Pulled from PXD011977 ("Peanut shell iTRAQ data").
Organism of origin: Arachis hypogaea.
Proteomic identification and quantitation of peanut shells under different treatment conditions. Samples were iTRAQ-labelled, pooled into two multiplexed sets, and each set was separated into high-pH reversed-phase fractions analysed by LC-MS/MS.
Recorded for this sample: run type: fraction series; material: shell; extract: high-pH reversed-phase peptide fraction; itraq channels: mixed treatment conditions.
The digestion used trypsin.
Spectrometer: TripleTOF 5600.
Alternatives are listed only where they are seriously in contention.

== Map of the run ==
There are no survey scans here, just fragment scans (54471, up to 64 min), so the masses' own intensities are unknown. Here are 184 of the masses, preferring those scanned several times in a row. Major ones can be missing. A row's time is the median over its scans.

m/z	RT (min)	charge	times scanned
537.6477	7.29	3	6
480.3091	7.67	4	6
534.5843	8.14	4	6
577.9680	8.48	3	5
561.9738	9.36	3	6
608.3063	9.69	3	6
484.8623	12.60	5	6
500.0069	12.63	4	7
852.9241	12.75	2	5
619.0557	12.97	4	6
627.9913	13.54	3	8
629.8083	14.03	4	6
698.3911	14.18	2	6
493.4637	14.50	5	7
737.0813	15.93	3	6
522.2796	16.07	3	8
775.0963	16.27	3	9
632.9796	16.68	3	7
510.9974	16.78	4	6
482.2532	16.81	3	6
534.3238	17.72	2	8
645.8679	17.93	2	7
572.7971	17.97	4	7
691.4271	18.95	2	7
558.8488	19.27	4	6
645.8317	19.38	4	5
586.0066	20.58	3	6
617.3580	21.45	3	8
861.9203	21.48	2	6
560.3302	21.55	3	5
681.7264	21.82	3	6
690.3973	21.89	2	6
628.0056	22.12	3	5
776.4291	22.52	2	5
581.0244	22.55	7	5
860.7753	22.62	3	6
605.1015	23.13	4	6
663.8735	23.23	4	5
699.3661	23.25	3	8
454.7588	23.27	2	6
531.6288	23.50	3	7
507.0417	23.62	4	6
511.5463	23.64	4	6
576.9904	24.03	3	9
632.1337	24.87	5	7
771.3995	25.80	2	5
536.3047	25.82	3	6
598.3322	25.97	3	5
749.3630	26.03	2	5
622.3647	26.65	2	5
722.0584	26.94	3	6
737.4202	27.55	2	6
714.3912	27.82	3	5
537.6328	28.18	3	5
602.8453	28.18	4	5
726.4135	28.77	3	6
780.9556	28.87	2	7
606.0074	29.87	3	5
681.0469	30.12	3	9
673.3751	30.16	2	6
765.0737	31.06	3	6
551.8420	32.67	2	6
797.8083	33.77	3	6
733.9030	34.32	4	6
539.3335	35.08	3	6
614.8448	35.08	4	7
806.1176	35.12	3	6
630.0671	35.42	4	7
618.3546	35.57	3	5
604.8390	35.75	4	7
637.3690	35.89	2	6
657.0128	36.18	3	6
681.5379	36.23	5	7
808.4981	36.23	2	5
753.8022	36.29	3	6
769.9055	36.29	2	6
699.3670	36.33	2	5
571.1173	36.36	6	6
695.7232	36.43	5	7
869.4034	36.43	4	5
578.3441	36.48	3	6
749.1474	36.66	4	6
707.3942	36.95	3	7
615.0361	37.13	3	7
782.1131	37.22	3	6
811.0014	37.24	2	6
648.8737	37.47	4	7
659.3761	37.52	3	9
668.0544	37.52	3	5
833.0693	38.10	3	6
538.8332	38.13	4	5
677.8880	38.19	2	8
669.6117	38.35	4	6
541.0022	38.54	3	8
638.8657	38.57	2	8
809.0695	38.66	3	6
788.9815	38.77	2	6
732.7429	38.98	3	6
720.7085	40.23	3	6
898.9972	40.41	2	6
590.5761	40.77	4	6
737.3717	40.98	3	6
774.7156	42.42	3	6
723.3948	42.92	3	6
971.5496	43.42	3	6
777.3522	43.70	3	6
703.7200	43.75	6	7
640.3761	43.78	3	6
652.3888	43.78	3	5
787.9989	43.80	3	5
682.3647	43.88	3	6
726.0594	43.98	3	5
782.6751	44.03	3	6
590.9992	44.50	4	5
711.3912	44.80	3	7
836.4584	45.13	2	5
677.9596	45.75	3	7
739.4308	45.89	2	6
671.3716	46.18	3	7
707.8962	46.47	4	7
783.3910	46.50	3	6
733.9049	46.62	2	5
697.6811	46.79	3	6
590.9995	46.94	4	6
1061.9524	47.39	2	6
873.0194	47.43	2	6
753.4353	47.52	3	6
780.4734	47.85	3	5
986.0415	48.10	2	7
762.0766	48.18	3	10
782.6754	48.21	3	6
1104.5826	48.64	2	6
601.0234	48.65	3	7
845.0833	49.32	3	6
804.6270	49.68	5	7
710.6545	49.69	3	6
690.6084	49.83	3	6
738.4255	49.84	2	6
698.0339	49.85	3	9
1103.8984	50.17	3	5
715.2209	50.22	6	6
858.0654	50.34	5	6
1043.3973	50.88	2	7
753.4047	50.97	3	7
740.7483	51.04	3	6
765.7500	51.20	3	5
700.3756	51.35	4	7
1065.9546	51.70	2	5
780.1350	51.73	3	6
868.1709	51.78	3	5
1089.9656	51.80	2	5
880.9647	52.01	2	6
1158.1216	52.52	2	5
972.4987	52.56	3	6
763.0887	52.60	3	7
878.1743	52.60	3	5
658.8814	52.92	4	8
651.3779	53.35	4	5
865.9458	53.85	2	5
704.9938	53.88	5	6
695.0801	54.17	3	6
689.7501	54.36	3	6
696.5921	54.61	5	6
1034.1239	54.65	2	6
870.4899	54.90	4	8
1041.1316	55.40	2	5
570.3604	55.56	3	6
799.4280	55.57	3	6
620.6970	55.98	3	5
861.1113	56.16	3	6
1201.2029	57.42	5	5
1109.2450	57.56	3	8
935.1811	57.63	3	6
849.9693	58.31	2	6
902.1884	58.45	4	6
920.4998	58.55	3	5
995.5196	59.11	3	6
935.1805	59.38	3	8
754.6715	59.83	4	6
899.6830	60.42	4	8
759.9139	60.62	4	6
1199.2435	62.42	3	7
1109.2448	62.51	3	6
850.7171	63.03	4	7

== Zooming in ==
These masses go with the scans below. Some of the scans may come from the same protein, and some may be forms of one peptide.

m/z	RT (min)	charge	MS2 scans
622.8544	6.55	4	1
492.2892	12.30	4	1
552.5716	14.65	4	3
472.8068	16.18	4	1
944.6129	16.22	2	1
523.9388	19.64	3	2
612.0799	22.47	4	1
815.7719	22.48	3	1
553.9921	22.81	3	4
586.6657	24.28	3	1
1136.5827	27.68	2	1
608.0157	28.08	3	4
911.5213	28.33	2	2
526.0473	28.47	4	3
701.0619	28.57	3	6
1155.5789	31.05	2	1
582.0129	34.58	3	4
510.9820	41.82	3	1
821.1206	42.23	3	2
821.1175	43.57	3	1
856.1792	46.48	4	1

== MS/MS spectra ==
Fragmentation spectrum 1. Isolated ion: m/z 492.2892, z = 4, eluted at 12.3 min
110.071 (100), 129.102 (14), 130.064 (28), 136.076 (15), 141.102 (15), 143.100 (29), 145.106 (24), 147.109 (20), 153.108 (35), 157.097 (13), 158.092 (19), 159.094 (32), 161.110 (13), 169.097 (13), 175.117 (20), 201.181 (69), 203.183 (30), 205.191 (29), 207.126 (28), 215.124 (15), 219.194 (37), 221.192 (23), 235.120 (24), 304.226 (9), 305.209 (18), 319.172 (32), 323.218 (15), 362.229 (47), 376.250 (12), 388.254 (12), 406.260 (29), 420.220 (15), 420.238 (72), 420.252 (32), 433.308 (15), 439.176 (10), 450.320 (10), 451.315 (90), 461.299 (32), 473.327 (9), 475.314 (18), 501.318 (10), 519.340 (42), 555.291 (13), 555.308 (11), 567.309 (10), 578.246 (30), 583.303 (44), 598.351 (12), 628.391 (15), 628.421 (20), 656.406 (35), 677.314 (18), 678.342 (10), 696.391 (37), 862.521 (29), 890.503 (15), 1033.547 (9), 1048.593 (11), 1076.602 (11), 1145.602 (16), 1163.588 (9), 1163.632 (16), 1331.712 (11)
Suggested sequence: (+304.21)-TLHPHWSPAAIK(+304.21) - 99%
Explained peaks: 110.071: imm H, 159.094: imm W, 406.260: b(1), 433.308: y(1)-H2O, 451.315: y(1), 519.340: b(2), 598.351: y(8)-H2O 2+, 656.406: b(3), 862.521: a(5), 890.503: b(5), 1048.593: a(6), 1076.602: b(6), 1145.602: b(7)-H2O, 1163.632: b(7), 1331.712: b(9)

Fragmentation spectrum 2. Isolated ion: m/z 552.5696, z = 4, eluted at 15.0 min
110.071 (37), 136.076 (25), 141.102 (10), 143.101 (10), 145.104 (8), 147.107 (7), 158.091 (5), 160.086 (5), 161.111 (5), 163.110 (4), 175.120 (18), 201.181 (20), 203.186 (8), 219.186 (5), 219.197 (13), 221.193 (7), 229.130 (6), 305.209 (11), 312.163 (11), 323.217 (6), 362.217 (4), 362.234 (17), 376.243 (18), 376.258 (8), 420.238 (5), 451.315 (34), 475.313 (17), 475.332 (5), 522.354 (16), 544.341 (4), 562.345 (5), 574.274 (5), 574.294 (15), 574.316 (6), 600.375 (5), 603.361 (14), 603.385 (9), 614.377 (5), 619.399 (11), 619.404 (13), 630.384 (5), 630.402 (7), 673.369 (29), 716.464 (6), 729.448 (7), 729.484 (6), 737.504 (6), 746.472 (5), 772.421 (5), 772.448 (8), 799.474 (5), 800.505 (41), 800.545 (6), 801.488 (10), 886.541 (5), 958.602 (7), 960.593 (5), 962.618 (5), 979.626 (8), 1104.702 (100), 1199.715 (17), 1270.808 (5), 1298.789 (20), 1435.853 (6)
Suggested sequence: (+304.21)-K(+304.21)LEYGVHVVSGTPGR - 99%
Explained peaks: 110.071: imm H, 136.076: imm Y, 158.091: y(1)-NH3, 175.120: y(1), 312.163: y(3)-NH3, 574.294: y(6), 600.375: b(5) 2+, 673.369: y(7), 737.504: b(1), 772.421: y(8), 962.618: b(3)-NH3, 979.626: b(3), 1199.715: b(5), 1298.789: b(6), 1435.853: b(7)

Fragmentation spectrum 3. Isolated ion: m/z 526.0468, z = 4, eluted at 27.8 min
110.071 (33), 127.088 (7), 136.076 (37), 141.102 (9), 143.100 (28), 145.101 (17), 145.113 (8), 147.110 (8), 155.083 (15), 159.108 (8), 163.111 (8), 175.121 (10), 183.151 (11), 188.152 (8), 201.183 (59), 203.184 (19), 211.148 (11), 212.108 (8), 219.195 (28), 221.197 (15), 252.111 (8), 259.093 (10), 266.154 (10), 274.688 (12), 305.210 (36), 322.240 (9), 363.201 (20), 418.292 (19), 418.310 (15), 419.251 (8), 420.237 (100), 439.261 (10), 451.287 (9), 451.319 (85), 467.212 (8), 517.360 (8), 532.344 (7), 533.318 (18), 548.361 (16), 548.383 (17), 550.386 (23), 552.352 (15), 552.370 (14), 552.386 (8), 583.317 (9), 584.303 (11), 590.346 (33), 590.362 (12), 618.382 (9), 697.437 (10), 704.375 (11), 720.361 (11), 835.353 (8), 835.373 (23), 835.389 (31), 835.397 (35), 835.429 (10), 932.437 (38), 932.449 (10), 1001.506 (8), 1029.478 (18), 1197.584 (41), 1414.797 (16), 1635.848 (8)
Suggested sequence: (+304.21)-DLGPGFYVNHFVK(+304.21) - 98%
Explained peaks: 110.071: imm H, 136.076: imm Y, 305.210: intact tag, 420.237: b(1), 451.319: y(1), 533.318: b(2), 550.386: y(2), 590.346: b(3), 1414.797: y(9)

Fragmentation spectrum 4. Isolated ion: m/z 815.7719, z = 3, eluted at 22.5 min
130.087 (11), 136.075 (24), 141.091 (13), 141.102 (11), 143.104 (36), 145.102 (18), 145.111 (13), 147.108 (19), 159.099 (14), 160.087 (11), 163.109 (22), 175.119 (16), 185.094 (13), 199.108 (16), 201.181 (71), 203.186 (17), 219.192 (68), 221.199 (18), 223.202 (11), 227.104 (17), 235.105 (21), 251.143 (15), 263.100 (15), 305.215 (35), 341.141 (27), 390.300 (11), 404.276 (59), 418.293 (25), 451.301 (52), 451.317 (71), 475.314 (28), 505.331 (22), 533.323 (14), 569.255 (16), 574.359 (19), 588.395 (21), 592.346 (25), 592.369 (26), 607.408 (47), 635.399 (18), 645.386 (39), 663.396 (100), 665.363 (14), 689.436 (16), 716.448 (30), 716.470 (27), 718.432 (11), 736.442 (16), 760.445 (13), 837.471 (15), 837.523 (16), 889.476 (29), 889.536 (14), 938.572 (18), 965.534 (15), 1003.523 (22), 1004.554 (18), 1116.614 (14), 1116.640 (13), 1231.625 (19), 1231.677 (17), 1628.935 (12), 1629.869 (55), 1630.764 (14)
Suggested sequence: (+304.21)-VTSAPENIDFETTEGVK(+304.21) - 99%
Explained peaks: 341.141: internal PEN, 404.276: b(1), 451.317: y(1), 505.331: b(2), 569.255: internal PENID, 574.359: b(3)-H2O, 592.369: b(3), 607.408: y(3), 635.399: a(4), 645.386: b(4)-H2O, 663.396: b(4), 718.432: y(4)-H2O, 736.442: y(4), 760.445: b(5), 889.476: b(6), 1003.523: b(7), 1116.614: b(8), 1231.625: b(9)

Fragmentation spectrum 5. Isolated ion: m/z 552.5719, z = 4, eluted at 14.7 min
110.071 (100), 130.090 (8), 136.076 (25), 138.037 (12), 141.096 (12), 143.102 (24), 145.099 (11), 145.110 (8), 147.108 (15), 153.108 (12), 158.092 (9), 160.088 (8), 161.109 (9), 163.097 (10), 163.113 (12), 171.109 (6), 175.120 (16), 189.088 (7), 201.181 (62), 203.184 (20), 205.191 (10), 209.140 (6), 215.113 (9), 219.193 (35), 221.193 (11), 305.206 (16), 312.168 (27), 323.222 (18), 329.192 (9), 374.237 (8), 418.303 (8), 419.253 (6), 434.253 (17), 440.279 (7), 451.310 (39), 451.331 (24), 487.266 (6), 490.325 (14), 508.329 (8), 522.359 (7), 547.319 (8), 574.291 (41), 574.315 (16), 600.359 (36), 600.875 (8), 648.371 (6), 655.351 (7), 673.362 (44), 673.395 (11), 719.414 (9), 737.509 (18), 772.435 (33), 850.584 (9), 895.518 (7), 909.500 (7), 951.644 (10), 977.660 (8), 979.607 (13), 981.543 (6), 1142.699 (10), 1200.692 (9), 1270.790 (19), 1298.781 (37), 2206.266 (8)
Same precursor as scan 2 and at about the same time. Recurring here: that scan's b(1), b(6), y(1), y(6), y(7) and y(8).
Suggested sequence: (+304.21)-K(+304.21)LEYGVHVVSGTPGR - 99%
Explained peaks: 110.071: imm H, 136.076: imm Y, 158.092: y(1)-NH3, 175.120: y(1), 215.113: y(2)-NH3, 312.168: y(3)-NH3, 329.192: y(3), 487.266: y(5), 490.325: b(3) 2+, 574.291: y(6), 600.359: b(5) 2+, 655.351: y(7)-H2O, 673.362: y(7), 737.509: b(1), 772.435: y(8), 850.584: b(2), 909.500: y(9), 951.644: a(3), 1142.699: b(4), 1270.790: a(6), 1298.781: b(6)

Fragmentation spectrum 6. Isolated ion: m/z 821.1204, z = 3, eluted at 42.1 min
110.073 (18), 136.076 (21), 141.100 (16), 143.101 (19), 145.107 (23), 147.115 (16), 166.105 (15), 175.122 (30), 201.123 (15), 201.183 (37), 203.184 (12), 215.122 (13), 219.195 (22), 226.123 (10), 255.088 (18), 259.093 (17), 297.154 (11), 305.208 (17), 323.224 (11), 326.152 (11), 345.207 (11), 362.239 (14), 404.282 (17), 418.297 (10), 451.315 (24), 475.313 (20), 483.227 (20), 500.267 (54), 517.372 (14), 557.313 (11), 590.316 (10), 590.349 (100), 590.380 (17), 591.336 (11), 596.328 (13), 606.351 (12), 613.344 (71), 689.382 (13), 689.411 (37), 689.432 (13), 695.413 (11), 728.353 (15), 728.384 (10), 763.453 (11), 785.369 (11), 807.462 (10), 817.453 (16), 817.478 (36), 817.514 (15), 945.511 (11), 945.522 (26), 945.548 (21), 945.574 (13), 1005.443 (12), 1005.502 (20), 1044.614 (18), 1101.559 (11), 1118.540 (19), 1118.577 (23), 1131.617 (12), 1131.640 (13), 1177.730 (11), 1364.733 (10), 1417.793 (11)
Suggested sequence: (+304.21)-GLDVQQVSLVINYDLPNNR - 99%
Explained peaks: 136.076: imm Y, 175.122: y(1), 362.239: b(1), 475.313: b(2), 483.227: y(4)-NH3, 500.267: y(4), 590.349: b(3), 596.328: y(5)-NH3, 613.344: y(5), 689.411: b(4), 728.384: y(6), 817.478: b(5), 945.522: b(6), 1005.502: y(8), 1044.614: b(7), 1101.559: y(9)-NH3, 1118.577: y(9), 1131.640: b(8)

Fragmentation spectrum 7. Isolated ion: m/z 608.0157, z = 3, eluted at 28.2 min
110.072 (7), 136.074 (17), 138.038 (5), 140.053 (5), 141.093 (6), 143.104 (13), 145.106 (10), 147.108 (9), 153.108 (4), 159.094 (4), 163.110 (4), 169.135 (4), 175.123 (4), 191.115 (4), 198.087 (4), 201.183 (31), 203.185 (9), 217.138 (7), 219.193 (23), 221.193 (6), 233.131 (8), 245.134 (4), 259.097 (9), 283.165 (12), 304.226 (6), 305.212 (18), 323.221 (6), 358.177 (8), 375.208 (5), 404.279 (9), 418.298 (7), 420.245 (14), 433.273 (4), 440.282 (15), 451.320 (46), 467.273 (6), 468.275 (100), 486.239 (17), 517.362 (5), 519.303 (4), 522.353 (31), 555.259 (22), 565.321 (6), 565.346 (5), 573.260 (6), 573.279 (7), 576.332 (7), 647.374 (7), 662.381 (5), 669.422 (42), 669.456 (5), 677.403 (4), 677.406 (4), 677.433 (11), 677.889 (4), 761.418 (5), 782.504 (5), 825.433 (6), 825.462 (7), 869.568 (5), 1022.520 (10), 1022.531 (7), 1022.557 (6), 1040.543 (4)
Suggested sequence: (+304.21)-YPPYQSIFAK(+304.21) - 99%
Explained peaks: 136.074: imm Y, 305.212: intact tag, 358.177: internal PPY, 440.282: a(1), 451.320: y(1), 468.275: b(1), 522.353: y(2), 565.321: b(2), 662.381: b(3), 669.422: y(3), 677.889: y(9) 2+, 782.504: y(4), 825.433: b(4), 1022.520: b(6)-H2O, 1040.543: b(6)

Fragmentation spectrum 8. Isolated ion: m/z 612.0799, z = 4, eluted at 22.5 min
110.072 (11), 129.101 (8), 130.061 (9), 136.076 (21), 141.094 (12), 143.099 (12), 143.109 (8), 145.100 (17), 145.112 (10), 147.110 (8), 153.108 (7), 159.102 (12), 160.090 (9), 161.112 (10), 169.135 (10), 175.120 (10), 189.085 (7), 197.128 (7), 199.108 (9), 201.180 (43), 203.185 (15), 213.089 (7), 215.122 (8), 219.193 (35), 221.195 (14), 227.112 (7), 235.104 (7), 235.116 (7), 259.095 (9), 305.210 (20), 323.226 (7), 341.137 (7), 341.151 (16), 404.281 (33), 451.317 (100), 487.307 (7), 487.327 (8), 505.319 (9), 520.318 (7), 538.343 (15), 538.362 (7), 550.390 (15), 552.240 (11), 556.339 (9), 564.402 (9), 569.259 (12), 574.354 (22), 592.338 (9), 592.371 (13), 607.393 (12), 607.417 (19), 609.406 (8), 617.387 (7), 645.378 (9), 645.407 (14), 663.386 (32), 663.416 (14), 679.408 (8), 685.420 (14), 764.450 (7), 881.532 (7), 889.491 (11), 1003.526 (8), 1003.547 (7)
The same neutral mass as scan 4, in a different charge state and at about the same time. Recurring here: scan 4's b(1), b(2), b(3), b(4), b(6), b(7), y(1) and y(3).
Suggested sequence: (+304.21)-VTSAPENIDFETTEGVK(+304.21) - 99%
Explained peaks: 305.210: intact tag, 404.281: b(1), 451.317: y(1), 487.327: b(2)-H2O, 505.319: b(2), 550.390: y(2), 569.259: internal PENID, 574.354: b(3)-H2O, 592.371: b(3), 607.417: y(3), 645.378: b(4)-H2O, 663.386: b(4), 889.491: b(6), 1003.526: b(7)

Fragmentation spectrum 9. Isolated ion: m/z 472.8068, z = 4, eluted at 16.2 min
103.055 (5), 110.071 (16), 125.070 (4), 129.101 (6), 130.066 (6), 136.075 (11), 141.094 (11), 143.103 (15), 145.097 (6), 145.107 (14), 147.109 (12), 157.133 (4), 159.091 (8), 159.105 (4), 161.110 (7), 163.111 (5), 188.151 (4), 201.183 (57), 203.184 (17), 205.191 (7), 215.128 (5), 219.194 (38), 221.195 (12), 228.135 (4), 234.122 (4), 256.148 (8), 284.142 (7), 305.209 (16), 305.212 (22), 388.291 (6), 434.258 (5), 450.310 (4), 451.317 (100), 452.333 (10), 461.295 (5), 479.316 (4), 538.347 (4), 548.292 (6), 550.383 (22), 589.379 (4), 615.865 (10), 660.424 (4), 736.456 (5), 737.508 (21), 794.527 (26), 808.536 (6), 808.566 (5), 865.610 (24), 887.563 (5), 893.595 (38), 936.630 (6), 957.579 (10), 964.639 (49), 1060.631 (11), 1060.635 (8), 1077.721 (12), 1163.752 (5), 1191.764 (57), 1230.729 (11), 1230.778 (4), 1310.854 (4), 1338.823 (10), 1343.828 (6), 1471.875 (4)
Suggested sequence: (+304.21)-K(+304.21)GVAINFVK(+304.21) - 99%
Explained peaks: 305.212: intact tag, 451.317: y(1), 550.383: y(2), 737.508: b(1), 794.527: b(2), 865.610: a(3), 893.595: b(3), 964.639: b(4), 1077.721: b(5), 1191.764: b(6), 1338.823: b(7)

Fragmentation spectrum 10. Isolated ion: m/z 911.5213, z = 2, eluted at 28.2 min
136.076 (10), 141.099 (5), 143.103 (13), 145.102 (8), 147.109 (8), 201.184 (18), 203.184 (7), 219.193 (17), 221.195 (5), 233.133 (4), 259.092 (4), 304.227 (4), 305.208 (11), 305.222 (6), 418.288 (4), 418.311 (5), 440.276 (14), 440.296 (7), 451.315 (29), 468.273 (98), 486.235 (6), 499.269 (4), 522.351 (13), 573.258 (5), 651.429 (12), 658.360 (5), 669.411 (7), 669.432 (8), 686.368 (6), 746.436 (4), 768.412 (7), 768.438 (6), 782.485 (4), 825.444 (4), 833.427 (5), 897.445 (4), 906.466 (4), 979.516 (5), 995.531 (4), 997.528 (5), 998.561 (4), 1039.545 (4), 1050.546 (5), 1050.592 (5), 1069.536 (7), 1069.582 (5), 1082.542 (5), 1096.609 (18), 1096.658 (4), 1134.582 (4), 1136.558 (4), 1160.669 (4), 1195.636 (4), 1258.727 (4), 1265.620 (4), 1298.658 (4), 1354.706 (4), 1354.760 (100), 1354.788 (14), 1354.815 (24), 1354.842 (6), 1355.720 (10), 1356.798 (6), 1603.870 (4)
Same neutral mass as scan 7, in a different charge state and at about the same time. Recurring here: scan 7's b(1), b(4), y(1), y(2) and y(3).
Suggested sequence: (+304.21)-YPPYQSIFAK(+304.21) - 99%
Explained peaks: 136.076: imm Y, 305.208: intact tag, 440.276: a(1), 451.315: y(1), 468.273: b(1), 486.235: internal PPYQ, 522.351: y(2), 669.432: y(3), 825.444: b(4), 1160.669: y(7), 1354.706: b(9)-NH3, 1354.760: y(9)

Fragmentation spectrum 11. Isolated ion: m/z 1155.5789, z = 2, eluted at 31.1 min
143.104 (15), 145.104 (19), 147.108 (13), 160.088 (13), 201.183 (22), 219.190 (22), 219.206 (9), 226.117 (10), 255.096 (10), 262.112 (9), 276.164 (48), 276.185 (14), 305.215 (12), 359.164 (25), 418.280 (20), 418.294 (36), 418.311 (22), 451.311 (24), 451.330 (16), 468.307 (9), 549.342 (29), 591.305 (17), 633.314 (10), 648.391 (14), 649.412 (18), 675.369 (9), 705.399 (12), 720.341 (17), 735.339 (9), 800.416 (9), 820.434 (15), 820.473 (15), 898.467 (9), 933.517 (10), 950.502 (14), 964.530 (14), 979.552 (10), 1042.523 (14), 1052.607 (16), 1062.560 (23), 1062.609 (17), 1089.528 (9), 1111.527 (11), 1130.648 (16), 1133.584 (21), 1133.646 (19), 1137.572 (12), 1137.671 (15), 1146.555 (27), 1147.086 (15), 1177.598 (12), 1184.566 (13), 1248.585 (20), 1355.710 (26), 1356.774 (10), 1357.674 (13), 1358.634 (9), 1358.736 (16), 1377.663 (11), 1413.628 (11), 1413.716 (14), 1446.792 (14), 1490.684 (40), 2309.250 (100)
Suggested sequence: (+304.21)-LMVGDLEAPASSDELSDTR - 90%
Explained peaks: 276.164: y(2), 418.294: b(1), 549.342: b(2), 591.305: y(5), 648.391: b(3), 720.341: y(6), 820.434: b(5), 933.517: b(6), 1062.560: b(7), 1146.555: p-H2O 2+, 1248.585: y(12), 1490.684: y(14)

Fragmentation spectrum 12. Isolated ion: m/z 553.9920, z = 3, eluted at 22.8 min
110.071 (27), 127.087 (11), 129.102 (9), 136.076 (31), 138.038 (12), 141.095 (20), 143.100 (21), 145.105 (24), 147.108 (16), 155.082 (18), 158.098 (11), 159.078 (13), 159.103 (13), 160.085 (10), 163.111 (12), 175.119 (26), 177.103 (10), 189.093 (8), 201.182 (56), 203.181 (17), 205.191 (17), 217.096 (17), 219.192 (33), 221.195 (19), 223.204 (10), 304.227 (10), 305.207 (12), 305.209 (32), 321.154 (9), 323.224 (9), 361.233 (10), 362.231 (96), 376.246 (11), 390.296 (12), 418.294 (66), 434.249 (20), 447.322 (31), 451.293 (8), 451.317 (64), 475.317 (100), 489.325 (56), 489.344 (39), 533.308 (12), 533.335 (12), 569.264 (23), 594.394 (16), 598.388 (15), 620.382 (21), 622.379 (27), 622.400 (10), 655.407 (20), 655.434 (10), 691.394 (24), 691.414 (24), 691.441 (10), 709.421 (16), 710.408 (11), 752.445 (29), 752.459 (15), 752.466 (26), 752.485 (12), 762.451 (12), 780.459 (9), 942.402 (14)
Suggested sequence: (+304.21)-GLFSAQPGFK(+304.21) - 99%
Explained peaks: 362.231: b(1), 447.322: a(2), 451.317: y(1), 475.317: b(2), 594.394: a(3), 598.388: y(2), 622.379: b(3), 655.407: y(3), 691.414: b(4)-H2O, 709.421: b(4), 752.459: y(4), 762.451: b(5)-H2O, 780.459: b(5)

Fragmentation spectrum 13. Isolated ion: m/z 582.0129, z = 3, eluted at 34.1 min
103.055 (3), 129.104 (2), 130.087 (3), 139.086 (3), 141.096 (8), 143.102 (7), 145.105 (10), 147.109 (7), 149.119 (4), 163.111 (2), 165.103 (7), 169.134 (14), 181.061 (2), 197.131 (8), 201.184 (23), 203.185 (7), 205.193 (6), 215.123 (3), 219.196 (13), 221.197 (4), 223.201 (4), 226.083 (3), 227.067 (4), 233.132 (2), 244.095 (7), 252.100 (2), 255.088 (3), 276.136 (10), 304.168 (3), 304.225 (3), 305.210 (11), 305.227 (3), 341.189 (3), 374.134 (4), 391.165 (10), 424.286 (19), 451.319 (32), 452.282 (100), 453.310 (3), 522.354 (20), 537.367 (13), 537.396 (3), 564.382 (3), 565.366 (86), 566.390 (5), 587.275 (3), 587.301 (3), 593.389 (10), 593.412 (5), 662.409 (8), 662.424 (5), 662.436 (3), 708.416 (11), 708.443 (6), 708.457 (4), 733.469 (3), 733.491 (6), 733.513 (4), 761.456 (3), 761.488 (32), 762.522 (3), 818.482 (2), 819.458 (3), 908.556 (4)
Suggested sequence: (+304.21)-FLPVFQDAAK(+304.21) - 99%
Explained peaks: 244.095: internal QD, 276.136: internal FQ, 424.286: a(1), 451.319: y(1), 452.282: b(1), 522.354: y(2), 537.367: a(2), 565.366: b(2), 593.389: y(3), 662.424: b(3), 708.416: y(4), 733.491: a(4), 761.488: b(4), 819.458: y(5)-NH3, 908.556: b(5)

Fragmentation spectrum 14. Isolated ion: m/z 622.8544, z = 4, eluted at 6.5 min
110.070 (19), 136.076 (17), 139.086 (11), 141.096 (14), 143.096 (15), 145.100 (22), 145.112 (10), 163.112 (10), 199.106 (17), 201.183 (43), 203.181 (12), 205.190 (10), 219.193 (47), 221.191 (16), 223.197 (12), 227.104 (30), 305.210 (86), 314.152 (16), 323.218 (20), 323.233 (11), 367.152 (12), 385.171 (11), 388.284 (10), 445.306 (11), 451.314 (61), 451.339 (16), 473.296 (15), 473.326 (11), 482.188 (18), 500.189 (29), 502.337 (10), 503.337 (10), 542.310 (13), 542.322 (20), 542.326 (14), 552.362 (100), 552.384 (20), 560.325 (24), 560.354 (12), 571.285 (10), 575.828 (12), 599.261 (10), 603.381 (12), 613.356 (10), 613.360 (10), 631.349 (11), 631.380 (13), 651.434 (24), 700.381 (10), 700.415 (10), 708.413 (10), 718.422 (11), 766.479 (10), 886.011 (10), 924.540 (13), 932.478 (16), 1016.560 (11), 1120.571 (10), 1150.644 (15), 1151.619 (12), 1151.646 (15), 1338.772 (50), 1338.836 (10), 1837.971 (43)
Suggested sequence: (+304.21)-PASASTSK(+304.21)PEGTDVTK(+304.21) - 99%
Explained peaks: 305.210: intact tag, 385.171: internal PEGT, 445.306: a(2), 451.314: y(1), 473.296: b(2), 542.322: b(3)-H2O, 552.362: y(2), 560.325: b(3), 575.828: y(8) 2+, 603.381: a(4), 613.360: b(4)-H2O, 631.380: b(4), 651.434: y(3), 700.381: b(5)-H2O, 718.422: b(9) 2+, 886.011: y(11) 2+, 924.540: y(6), 1150.644: y(8), 1151.646: y(8) M+1, 1338.772: b(8), 1837.971: b(13)

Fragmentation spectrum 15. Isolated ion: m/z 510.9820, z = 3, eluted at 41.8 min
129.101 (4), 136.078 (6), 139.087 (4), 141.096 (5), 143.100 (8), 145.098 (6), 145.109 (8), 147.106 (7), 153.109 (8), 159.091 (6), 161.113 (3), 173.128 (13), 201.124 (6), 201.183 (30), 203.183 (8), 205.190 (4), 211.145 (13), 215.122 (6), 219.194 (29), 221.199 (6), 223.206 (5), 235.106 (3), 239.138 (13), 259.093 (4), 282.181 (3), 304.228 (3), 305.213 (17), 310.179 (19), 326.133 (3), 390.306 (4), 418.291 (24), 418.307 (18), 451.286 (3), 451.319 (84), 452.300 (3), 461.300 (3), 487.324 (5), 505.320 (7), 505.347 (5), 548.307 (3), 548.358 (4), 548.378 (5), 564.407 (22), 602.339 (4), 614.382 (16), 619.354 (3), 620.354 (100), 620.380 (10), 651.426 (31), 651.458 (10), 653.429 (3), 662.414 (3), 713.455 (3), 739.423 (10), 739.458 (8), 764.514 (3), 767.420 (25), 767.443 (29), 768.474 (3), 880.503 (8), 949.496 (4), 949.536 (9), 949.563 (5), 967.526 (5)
Suggested sequence: (+304.21)-ISDFLSLK(+304.21) - 99%
Explained peaks: 173.128: internal LS-CO, 201.124: internal LS, 305.213: intact tag, 390.306: a(1), 418.291: b(1), 451.319: y(1), 487.324: b(2)-H2O, 505.320: b(2), 564.407: y(2), 602.339: b(3)-H2O, 620.354: b(3), 651.426: y(3), 739.423: a(4), 764.514: y(4), 767.420: b(4), 880.503: b(5), 949.536: b(6)-H2O, 967.526: b(6)

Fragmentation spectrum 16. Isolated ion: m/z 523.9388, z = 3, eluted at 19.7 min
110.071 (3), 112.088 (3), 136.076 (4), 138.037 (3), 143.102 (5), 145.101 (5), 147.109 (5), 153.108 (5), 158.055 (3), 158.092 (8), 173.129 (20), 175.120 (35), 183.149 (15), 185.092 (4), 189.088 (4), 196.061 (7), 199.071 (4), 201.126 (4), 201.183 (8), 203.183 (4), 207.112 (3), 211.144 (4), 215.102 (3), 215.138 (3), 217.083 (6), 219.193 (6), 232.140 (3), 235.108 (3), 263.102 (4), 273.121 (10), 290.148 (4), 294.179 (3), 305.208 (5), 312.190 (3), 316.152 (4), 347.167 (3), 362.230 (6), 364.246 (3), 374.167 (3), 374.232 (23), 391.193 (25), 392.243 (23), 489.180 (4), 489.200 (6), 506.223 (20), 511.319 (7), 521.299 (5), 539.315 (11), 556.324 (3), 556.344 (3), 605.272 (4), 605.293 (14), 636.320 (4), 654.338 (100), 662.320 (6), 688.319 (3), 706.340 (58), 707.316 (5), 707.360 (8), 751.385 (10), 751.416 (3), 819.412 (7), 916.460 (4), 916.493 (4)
Suggested sequence: (+304.21)-SFDPITVDTDR - 99%
Explained peaks: 112.088: imm R-NH3, 158.092: y(1)-NH3, 173.129: internal TV-CO, 175.120: y(1), 183.149: internal PI-CO, 189.088: internal DT-CO, 199.071: internal DT-H2O, 201.126: internal TV, 211.144: internal PI, 215.102: internal VD, 215.138: internal IT, 217.083: internal DT, 235.108: internal FD-CO, 263.102: internal FD, 273.121: y(2)-NH3, 290.148: y(2), 312.190: internal PIT, 316.152: internal TVD, 364.246: a(1), 374.167: y(3)-NH3, 391.193: y(3), 392.243: b(1), 489.200: y(4)-NH3, 506.223: y(4), 511.319: a(2), 521.299: b(2)-H2O, 539.315: b(2), 605.293: y(5), 636.320: b(3)-H2O, 654.338: b(3), 688.319: y(6)-H2O, 706.340: y(6), 751.385: b(4), 819.412: y(7), 916.460: y(8)

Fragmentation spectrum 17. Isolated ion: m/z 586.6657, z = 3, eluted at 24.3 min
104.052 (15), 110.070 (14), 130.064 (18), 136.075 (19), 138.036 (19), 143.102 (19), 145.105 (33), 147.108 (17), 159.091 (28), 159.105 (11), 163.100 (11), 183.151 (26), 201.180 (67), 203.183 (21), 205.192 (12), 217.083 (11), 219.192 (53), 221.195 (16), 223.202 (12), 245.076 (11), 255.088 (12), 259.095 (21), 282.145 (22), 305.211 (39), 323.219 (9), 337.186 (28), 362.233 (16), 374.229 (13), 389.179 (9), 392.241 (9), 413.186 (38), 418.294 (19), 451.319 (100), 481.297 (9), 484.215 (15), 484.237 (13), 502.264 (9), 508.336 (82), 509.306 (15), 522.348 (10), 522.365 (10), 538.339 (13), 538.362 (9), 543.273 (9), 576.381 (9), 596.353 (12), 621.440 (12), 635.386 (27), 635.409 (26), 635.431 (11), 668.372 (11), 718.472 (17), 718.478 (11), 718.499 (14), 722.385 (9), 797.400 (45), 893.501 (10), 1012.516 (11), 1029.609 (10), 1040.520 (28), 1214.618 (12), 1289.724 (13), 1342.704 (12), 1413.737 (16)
Suggested sequence: (+304.21)-GFSWSGNPIGK(+304.21) - 99%
Explained peaks: 159.091: imm W, 305.211: intact tag, 362.233: b(1), 451.319: y(1), 508.336: y(2), 509.306: b(2), 718.478: y(4), 1012.516: a(7), 1040.520: b(7)

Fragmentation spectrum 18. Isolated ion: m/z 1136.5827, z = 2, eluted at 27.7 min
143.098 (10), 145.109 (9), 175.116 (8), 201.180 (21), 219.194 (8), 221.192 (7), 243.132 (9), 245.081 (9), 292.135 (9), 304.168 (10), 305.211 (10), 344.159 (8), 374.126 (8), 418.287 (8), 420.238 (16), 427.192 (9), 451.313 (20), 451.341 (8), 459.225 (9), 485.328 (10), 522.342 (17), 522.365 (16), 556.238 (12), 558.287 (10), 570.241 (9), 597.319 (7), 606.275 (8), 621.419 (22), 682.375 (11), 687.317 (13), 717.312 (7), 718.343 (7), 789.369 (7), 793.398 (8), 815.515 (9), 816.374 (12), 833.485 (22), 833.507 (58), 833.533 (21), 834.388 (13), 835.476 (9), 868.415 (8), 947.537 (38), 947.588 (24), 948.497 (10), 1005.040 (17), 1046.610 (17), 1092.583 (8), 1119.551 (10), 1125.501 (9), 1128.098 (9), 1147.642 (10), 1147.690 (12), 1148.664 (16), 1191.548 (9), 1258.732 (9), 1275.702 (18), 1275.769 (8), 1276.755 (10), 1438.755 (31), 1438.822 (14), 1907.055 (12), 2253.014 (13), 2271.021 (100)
Suggested sequence: LEDEVTFYQTVNPDVAK(+304.21) - 99%
Explained peaks: 243.132: b(2), 305.211: intact tag, 451.313: y(1), 522.365: y(2), 621.419: y(3), 687.317: b(6), 816.374: b(7)-H2O, 833.507: y(5), 834.388: b(7), 947.537: y(6), 1046.610: y(7), 1125.501: b(9), 1147.642: y(8), 1275.702: y(9), 1438.755: y(10)

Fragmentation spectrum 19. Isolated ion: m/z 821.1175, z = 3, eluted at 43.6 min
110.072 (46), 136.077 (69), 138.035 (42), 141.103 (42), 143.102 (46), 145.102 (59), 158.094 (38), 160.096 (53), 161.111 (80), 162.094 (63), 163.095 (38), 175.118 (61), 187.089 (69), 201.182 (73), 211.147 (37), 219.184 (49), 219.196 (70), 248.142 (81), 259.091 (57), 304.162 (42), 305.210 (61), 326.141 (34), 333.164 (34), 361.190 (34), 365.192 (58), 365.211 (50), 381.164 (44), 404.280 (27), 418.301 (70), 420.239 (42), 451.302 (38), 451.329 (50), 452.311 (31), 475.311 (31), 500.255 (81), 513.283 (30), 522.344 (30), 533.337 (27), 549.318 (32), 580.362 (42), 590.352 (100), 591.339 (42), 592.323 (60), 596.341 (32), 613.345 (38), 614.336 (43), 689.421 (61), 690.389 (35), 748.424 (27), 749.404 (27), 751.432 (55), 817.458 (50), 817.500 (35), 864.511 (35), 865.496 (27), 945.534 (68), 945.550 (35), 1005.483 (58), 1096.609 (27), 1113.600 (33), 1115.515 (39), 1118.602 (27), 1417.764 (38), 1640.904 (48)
Same precursor as scan 6. Shared peaks include scan 6's b(2), b(3), b(4), b(6), y(1), y(4), y(5) and y(8).
Suggested sequence: (+304.21)-GLDVQQVSLVINYDLPNNR - 99%
Explained peaks: 136.077: imm Y, 158.094: y(1)-NH3, 175.118: y(1), 475.311: b(2), 500.255: y(4), 590.352: b(3), 613.345: y(5), 689.421: b(4), 817.458: b(5), 945.534: b(6), 1005.483: y(8), 1113.600: b(8)-H2O, 1417.764: y(12)

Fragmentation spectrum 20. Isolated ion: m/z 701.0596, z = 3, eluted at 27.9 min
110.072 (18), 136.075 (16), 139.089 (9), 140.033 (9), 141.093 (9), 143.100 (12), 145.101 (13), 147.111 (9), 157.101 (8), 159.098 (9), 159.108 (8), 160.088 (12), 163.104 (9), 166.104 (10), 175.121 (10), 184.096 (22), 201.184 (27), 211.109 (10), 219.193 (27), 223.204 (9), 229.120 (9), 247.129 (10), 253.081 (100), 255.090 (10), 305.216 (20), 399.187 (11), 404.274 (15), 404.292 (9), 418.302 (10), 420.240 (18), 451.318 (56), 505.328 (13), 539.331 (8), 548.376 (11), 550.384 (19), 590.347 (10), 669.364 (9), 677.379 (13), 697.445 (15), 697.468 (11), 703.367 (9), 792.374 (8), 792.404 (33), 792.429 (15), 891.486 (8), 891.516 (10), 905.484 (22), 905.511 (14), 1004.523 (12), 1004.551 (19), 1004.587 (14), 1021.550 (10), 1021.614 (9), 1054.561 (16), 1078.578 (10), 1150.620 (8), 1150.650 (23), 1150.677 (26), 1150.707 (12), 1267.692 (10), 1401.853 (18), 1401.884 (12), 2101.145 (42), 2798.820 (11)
Same neutral mass as scan 3, at another charge and at about the same time. Recurring here: scan 3's b(1), b(3), y(1) and y(2).
Suggested sequence: (+304.21)-DLGPGFYVNHFVK(+304.21) - 99%
Explained peaks: 110.072: imm H, 136.075: imm Y, 420.240: b(1), 451.318: y(1), 505.328: a(2), 550.384: y(2), 590.347: b(3), 697.445: y(3), 891.486: b(6), 1054.561: b(7)

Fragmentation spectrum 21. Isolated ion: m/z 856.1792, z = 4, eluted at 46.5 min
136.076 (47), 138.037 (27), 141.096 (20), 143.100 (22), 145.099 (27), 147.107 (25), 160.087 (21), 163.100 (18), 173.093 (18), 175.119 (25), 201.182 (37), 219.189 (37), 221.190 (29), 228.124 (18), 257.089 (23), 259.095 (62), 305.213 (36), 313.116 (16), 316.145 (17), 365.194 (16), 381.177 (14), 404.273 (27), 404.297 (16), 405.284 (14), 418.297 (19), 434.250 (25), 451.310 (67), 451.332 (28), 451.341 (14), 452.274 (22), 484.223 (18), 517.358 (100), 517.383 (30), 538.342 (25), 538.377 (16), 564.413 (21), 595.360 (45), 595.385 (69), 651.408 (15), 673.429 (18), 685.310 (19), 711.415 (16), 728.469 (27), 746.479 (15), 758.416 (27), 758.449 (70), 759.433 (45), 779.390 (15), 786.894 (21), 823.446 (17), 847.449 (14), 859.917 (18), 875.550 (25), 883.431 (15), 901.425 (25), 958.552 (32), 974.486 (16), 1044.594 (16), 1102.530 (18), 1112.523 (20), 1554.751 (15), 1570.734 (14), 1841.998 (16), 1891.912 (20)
Suggested sequence: not identified

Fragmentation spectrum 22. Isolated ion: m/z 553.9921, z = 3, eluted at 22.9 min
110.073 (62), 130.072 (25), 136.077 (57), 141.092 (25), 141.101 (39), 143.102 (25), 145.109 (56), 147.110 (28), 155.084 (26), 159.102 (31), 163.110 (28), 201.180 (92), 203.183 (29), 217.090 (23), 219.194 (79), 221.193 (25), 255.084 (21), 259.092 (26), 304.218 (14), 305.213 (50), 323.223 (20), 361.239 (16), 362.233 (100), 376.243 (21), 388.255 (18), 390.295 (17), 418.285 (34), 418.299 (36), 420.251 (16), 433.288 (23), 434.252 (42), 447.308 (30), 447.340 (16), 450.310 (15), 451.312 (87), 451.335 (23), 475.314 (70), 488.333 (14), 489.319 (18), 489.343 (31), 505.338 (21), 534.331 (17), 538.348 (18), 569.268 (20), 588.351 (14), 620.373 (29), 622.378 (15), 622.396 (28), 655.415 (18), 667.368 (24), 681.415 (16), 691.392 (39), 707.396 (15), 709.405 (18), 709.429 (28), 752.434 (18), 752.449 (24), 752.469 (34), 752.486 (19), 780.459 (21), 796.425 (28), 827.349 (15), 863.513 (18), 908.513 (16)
The same precursor as scan 12 and at about the same time. Shared peaks include that scan's b(1), b(2), b(3), b(4), b(5), y(1), y(3) and y(4).
Suggested sequence: (+304.21)-GLFSAQPGFK(+304.21) - 99%
Explained peaks: 305.213: intact tag, 362.233: b(1), 451.312: y(1), 475.314: b(2), 622.378: b(3), 655.415: y(3), 709.429: b(4), 752.469: y(4), 780.459: b(5), 908.513: b(6)

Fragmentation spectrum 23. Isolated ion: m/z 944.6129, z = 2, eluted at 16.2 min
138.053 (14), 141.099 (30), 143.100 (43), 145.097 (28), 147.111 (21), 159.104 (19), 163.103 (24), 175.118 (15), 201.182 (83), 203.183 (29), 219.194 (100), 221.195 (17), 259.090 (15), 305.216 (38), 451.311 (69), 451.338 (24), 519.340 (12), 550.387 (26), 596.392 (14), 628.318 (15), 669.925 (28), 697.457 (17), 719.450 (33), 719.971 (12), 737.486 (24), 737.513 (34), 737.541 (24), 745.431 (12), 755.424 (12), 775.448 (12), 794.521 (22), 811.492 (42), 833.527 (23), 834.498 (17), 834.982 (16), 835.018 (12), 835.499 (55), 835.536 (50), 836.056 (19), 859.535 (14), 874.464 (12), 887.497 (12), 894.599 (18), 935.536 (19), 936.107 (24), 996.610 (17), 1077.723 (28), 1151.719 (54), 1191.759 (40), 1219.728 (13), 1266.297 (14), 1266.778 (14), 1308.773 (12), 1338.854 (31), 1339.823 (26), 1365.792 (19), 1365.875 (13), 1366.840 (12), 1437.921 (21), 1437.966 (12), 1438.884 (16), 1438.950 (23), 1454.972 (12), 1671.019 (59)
The same neutral mass as scan 9, at another charge and at about the same time. Recurring here: scan 9's b(1), b(2), b(5), b(6), y(1) and y(2).
Suggested sequence: (+304.21)-K(+304.21)GVAINFVK(+304.21) - 99%
Explained peaks: 451.311: y(1), 550.387: y(2), 596.392: b(6) 2+, 669.925: b(7) 2+, 697.457: y(3), 719.450: b(8) 2+, 737.513: b(1), 794.521: b(2), 811.492: y(4), 936.107: p-NH3 2+, 1077.723: b(5), 1151.719: y(8), 1191.759: b(6), 1338.854: b(7), 1437.921: b(8)

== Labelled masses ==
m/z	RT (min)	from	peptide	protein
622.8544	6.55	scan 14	(+304.21)-PASASTSK(+304.21)PEGTDVTK(+304.21)	Protein disulfide-isomerase (A0A444Y833)
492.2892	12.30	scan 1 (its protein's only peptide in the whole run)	(+304.21)-TLHPHWSPAAIK(+304.21)	Subtilisin-like protease (A0A445DC98) (rests on one peptide)
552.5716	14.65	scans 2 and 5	(+304.21)-K(+304.21)LEYGVHVVSGTPGR	a variant or close relative of RNA helicase (A0A445DMJ3)
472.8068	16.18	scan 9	(+304.21)-K(+304.21)GVAINFVK(+304.21)	RNA helicase (A0A445DMJ3)
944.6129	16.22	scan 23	(+304.21)-K(+304.21)GVAINFVK(+304.21)	RNA helicase (A0A445DMJ3)
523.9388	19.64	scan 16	(+304.21)-SFDPITVDTDR	Protein disulfide-isomerase (A0A444Y833)
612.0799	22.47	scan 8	(+304.21)-VTSAPENIDFETTEGVK(+304.21)	RNA helicase (A0A445DMJ3)
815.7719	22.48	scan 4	(+304.21)-VTSAPENIDFETTEGVK(+304.21)	RNA helicase (A0A445DMJ3)
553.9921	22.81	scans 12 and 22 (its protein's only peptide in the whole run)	(+304.21)-GLFSAQPGFK(+304.21)	RRM domain-containing protein (A0A444ZB65) (rests on one peptide)
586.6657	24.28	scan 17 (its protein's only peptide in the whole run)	(+304.21)-GFSWSGNPIGK(+304.21)	DNA-(apurinic or apyrimidinic site) endonuclease (A0A445DWN8) (rests on one peptide)
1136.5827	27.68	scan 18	LEDEVTFYQTVNPDVAK(+304.21)	Protein disulfide-isomerase (A0A444Y833)
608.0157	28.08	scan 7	(+304.21)-YPPYQSIFAK(+304.21)	V-type proton ATPase subunit (A0A444ZQB2)
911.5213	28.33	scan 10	(+304.21)-YPPYQSIFAK(+304.21)	V-type proton ATPase subunit (A0A444ZQB2)
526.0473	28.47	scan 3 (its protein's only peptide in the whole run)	(+304.21)-DLGPGFYVNHFVK(+304.21)	3-hydroxyisobutyrate dehydrogenase-like 1, mitochondrial (A0A445DY80) (rests on one peptide)
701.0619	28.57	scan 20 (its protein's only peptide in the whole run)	(+304.21)-DLGPGFYVNHFVK(+304.21)	3-hydroxyisobutyrate dehydrogenase-like 1, mitochondrial (A0A445DY80) (rests on one peptide)
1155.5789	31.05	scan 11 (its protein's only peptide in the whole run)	(+304.21)-LMVGDLEAPASSDELSDTR	1,3-beta-glucan synthase (A0A445BDN6) (rests on one peptide)
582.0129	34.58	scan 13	(+304.21)-FLPVFQDAAK(+304.21)	Protein disulfide-isomerase (A0A444Y833)
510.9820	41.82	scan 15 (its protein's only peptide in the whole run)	(+304.21)-ISDFLSLK(+304.21)	phosphoglycolate phosphatase (A0A444ZQV2) (rests on one peptide)
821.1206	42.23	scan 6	(+304.21)-GLDVQQVSLVINYDLPNNR	RNA helicase (A0A445DMJ3)
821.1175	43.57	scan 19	(+304.21)-GLDVQQVSLVINYDLPNNR	RNA helicase (A0A445DMJ3)
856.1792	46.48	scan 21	no label	-

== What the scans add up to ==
- Scans 2, 4, 5, 6, 8, 9, 19 and 23: 4 peptides of RNA helicase (Ahy_A03g010384, A0A445DMJ3) or of its close relatives.
- Scans 13, 14, 16 and 18: 4 peptides of Protein disulfide-isomerase (Ahy_B08g094091, A0A444Y833). These scans cover residues 246-262, 341-350, 520-530 and 552-567 of its 586 residues.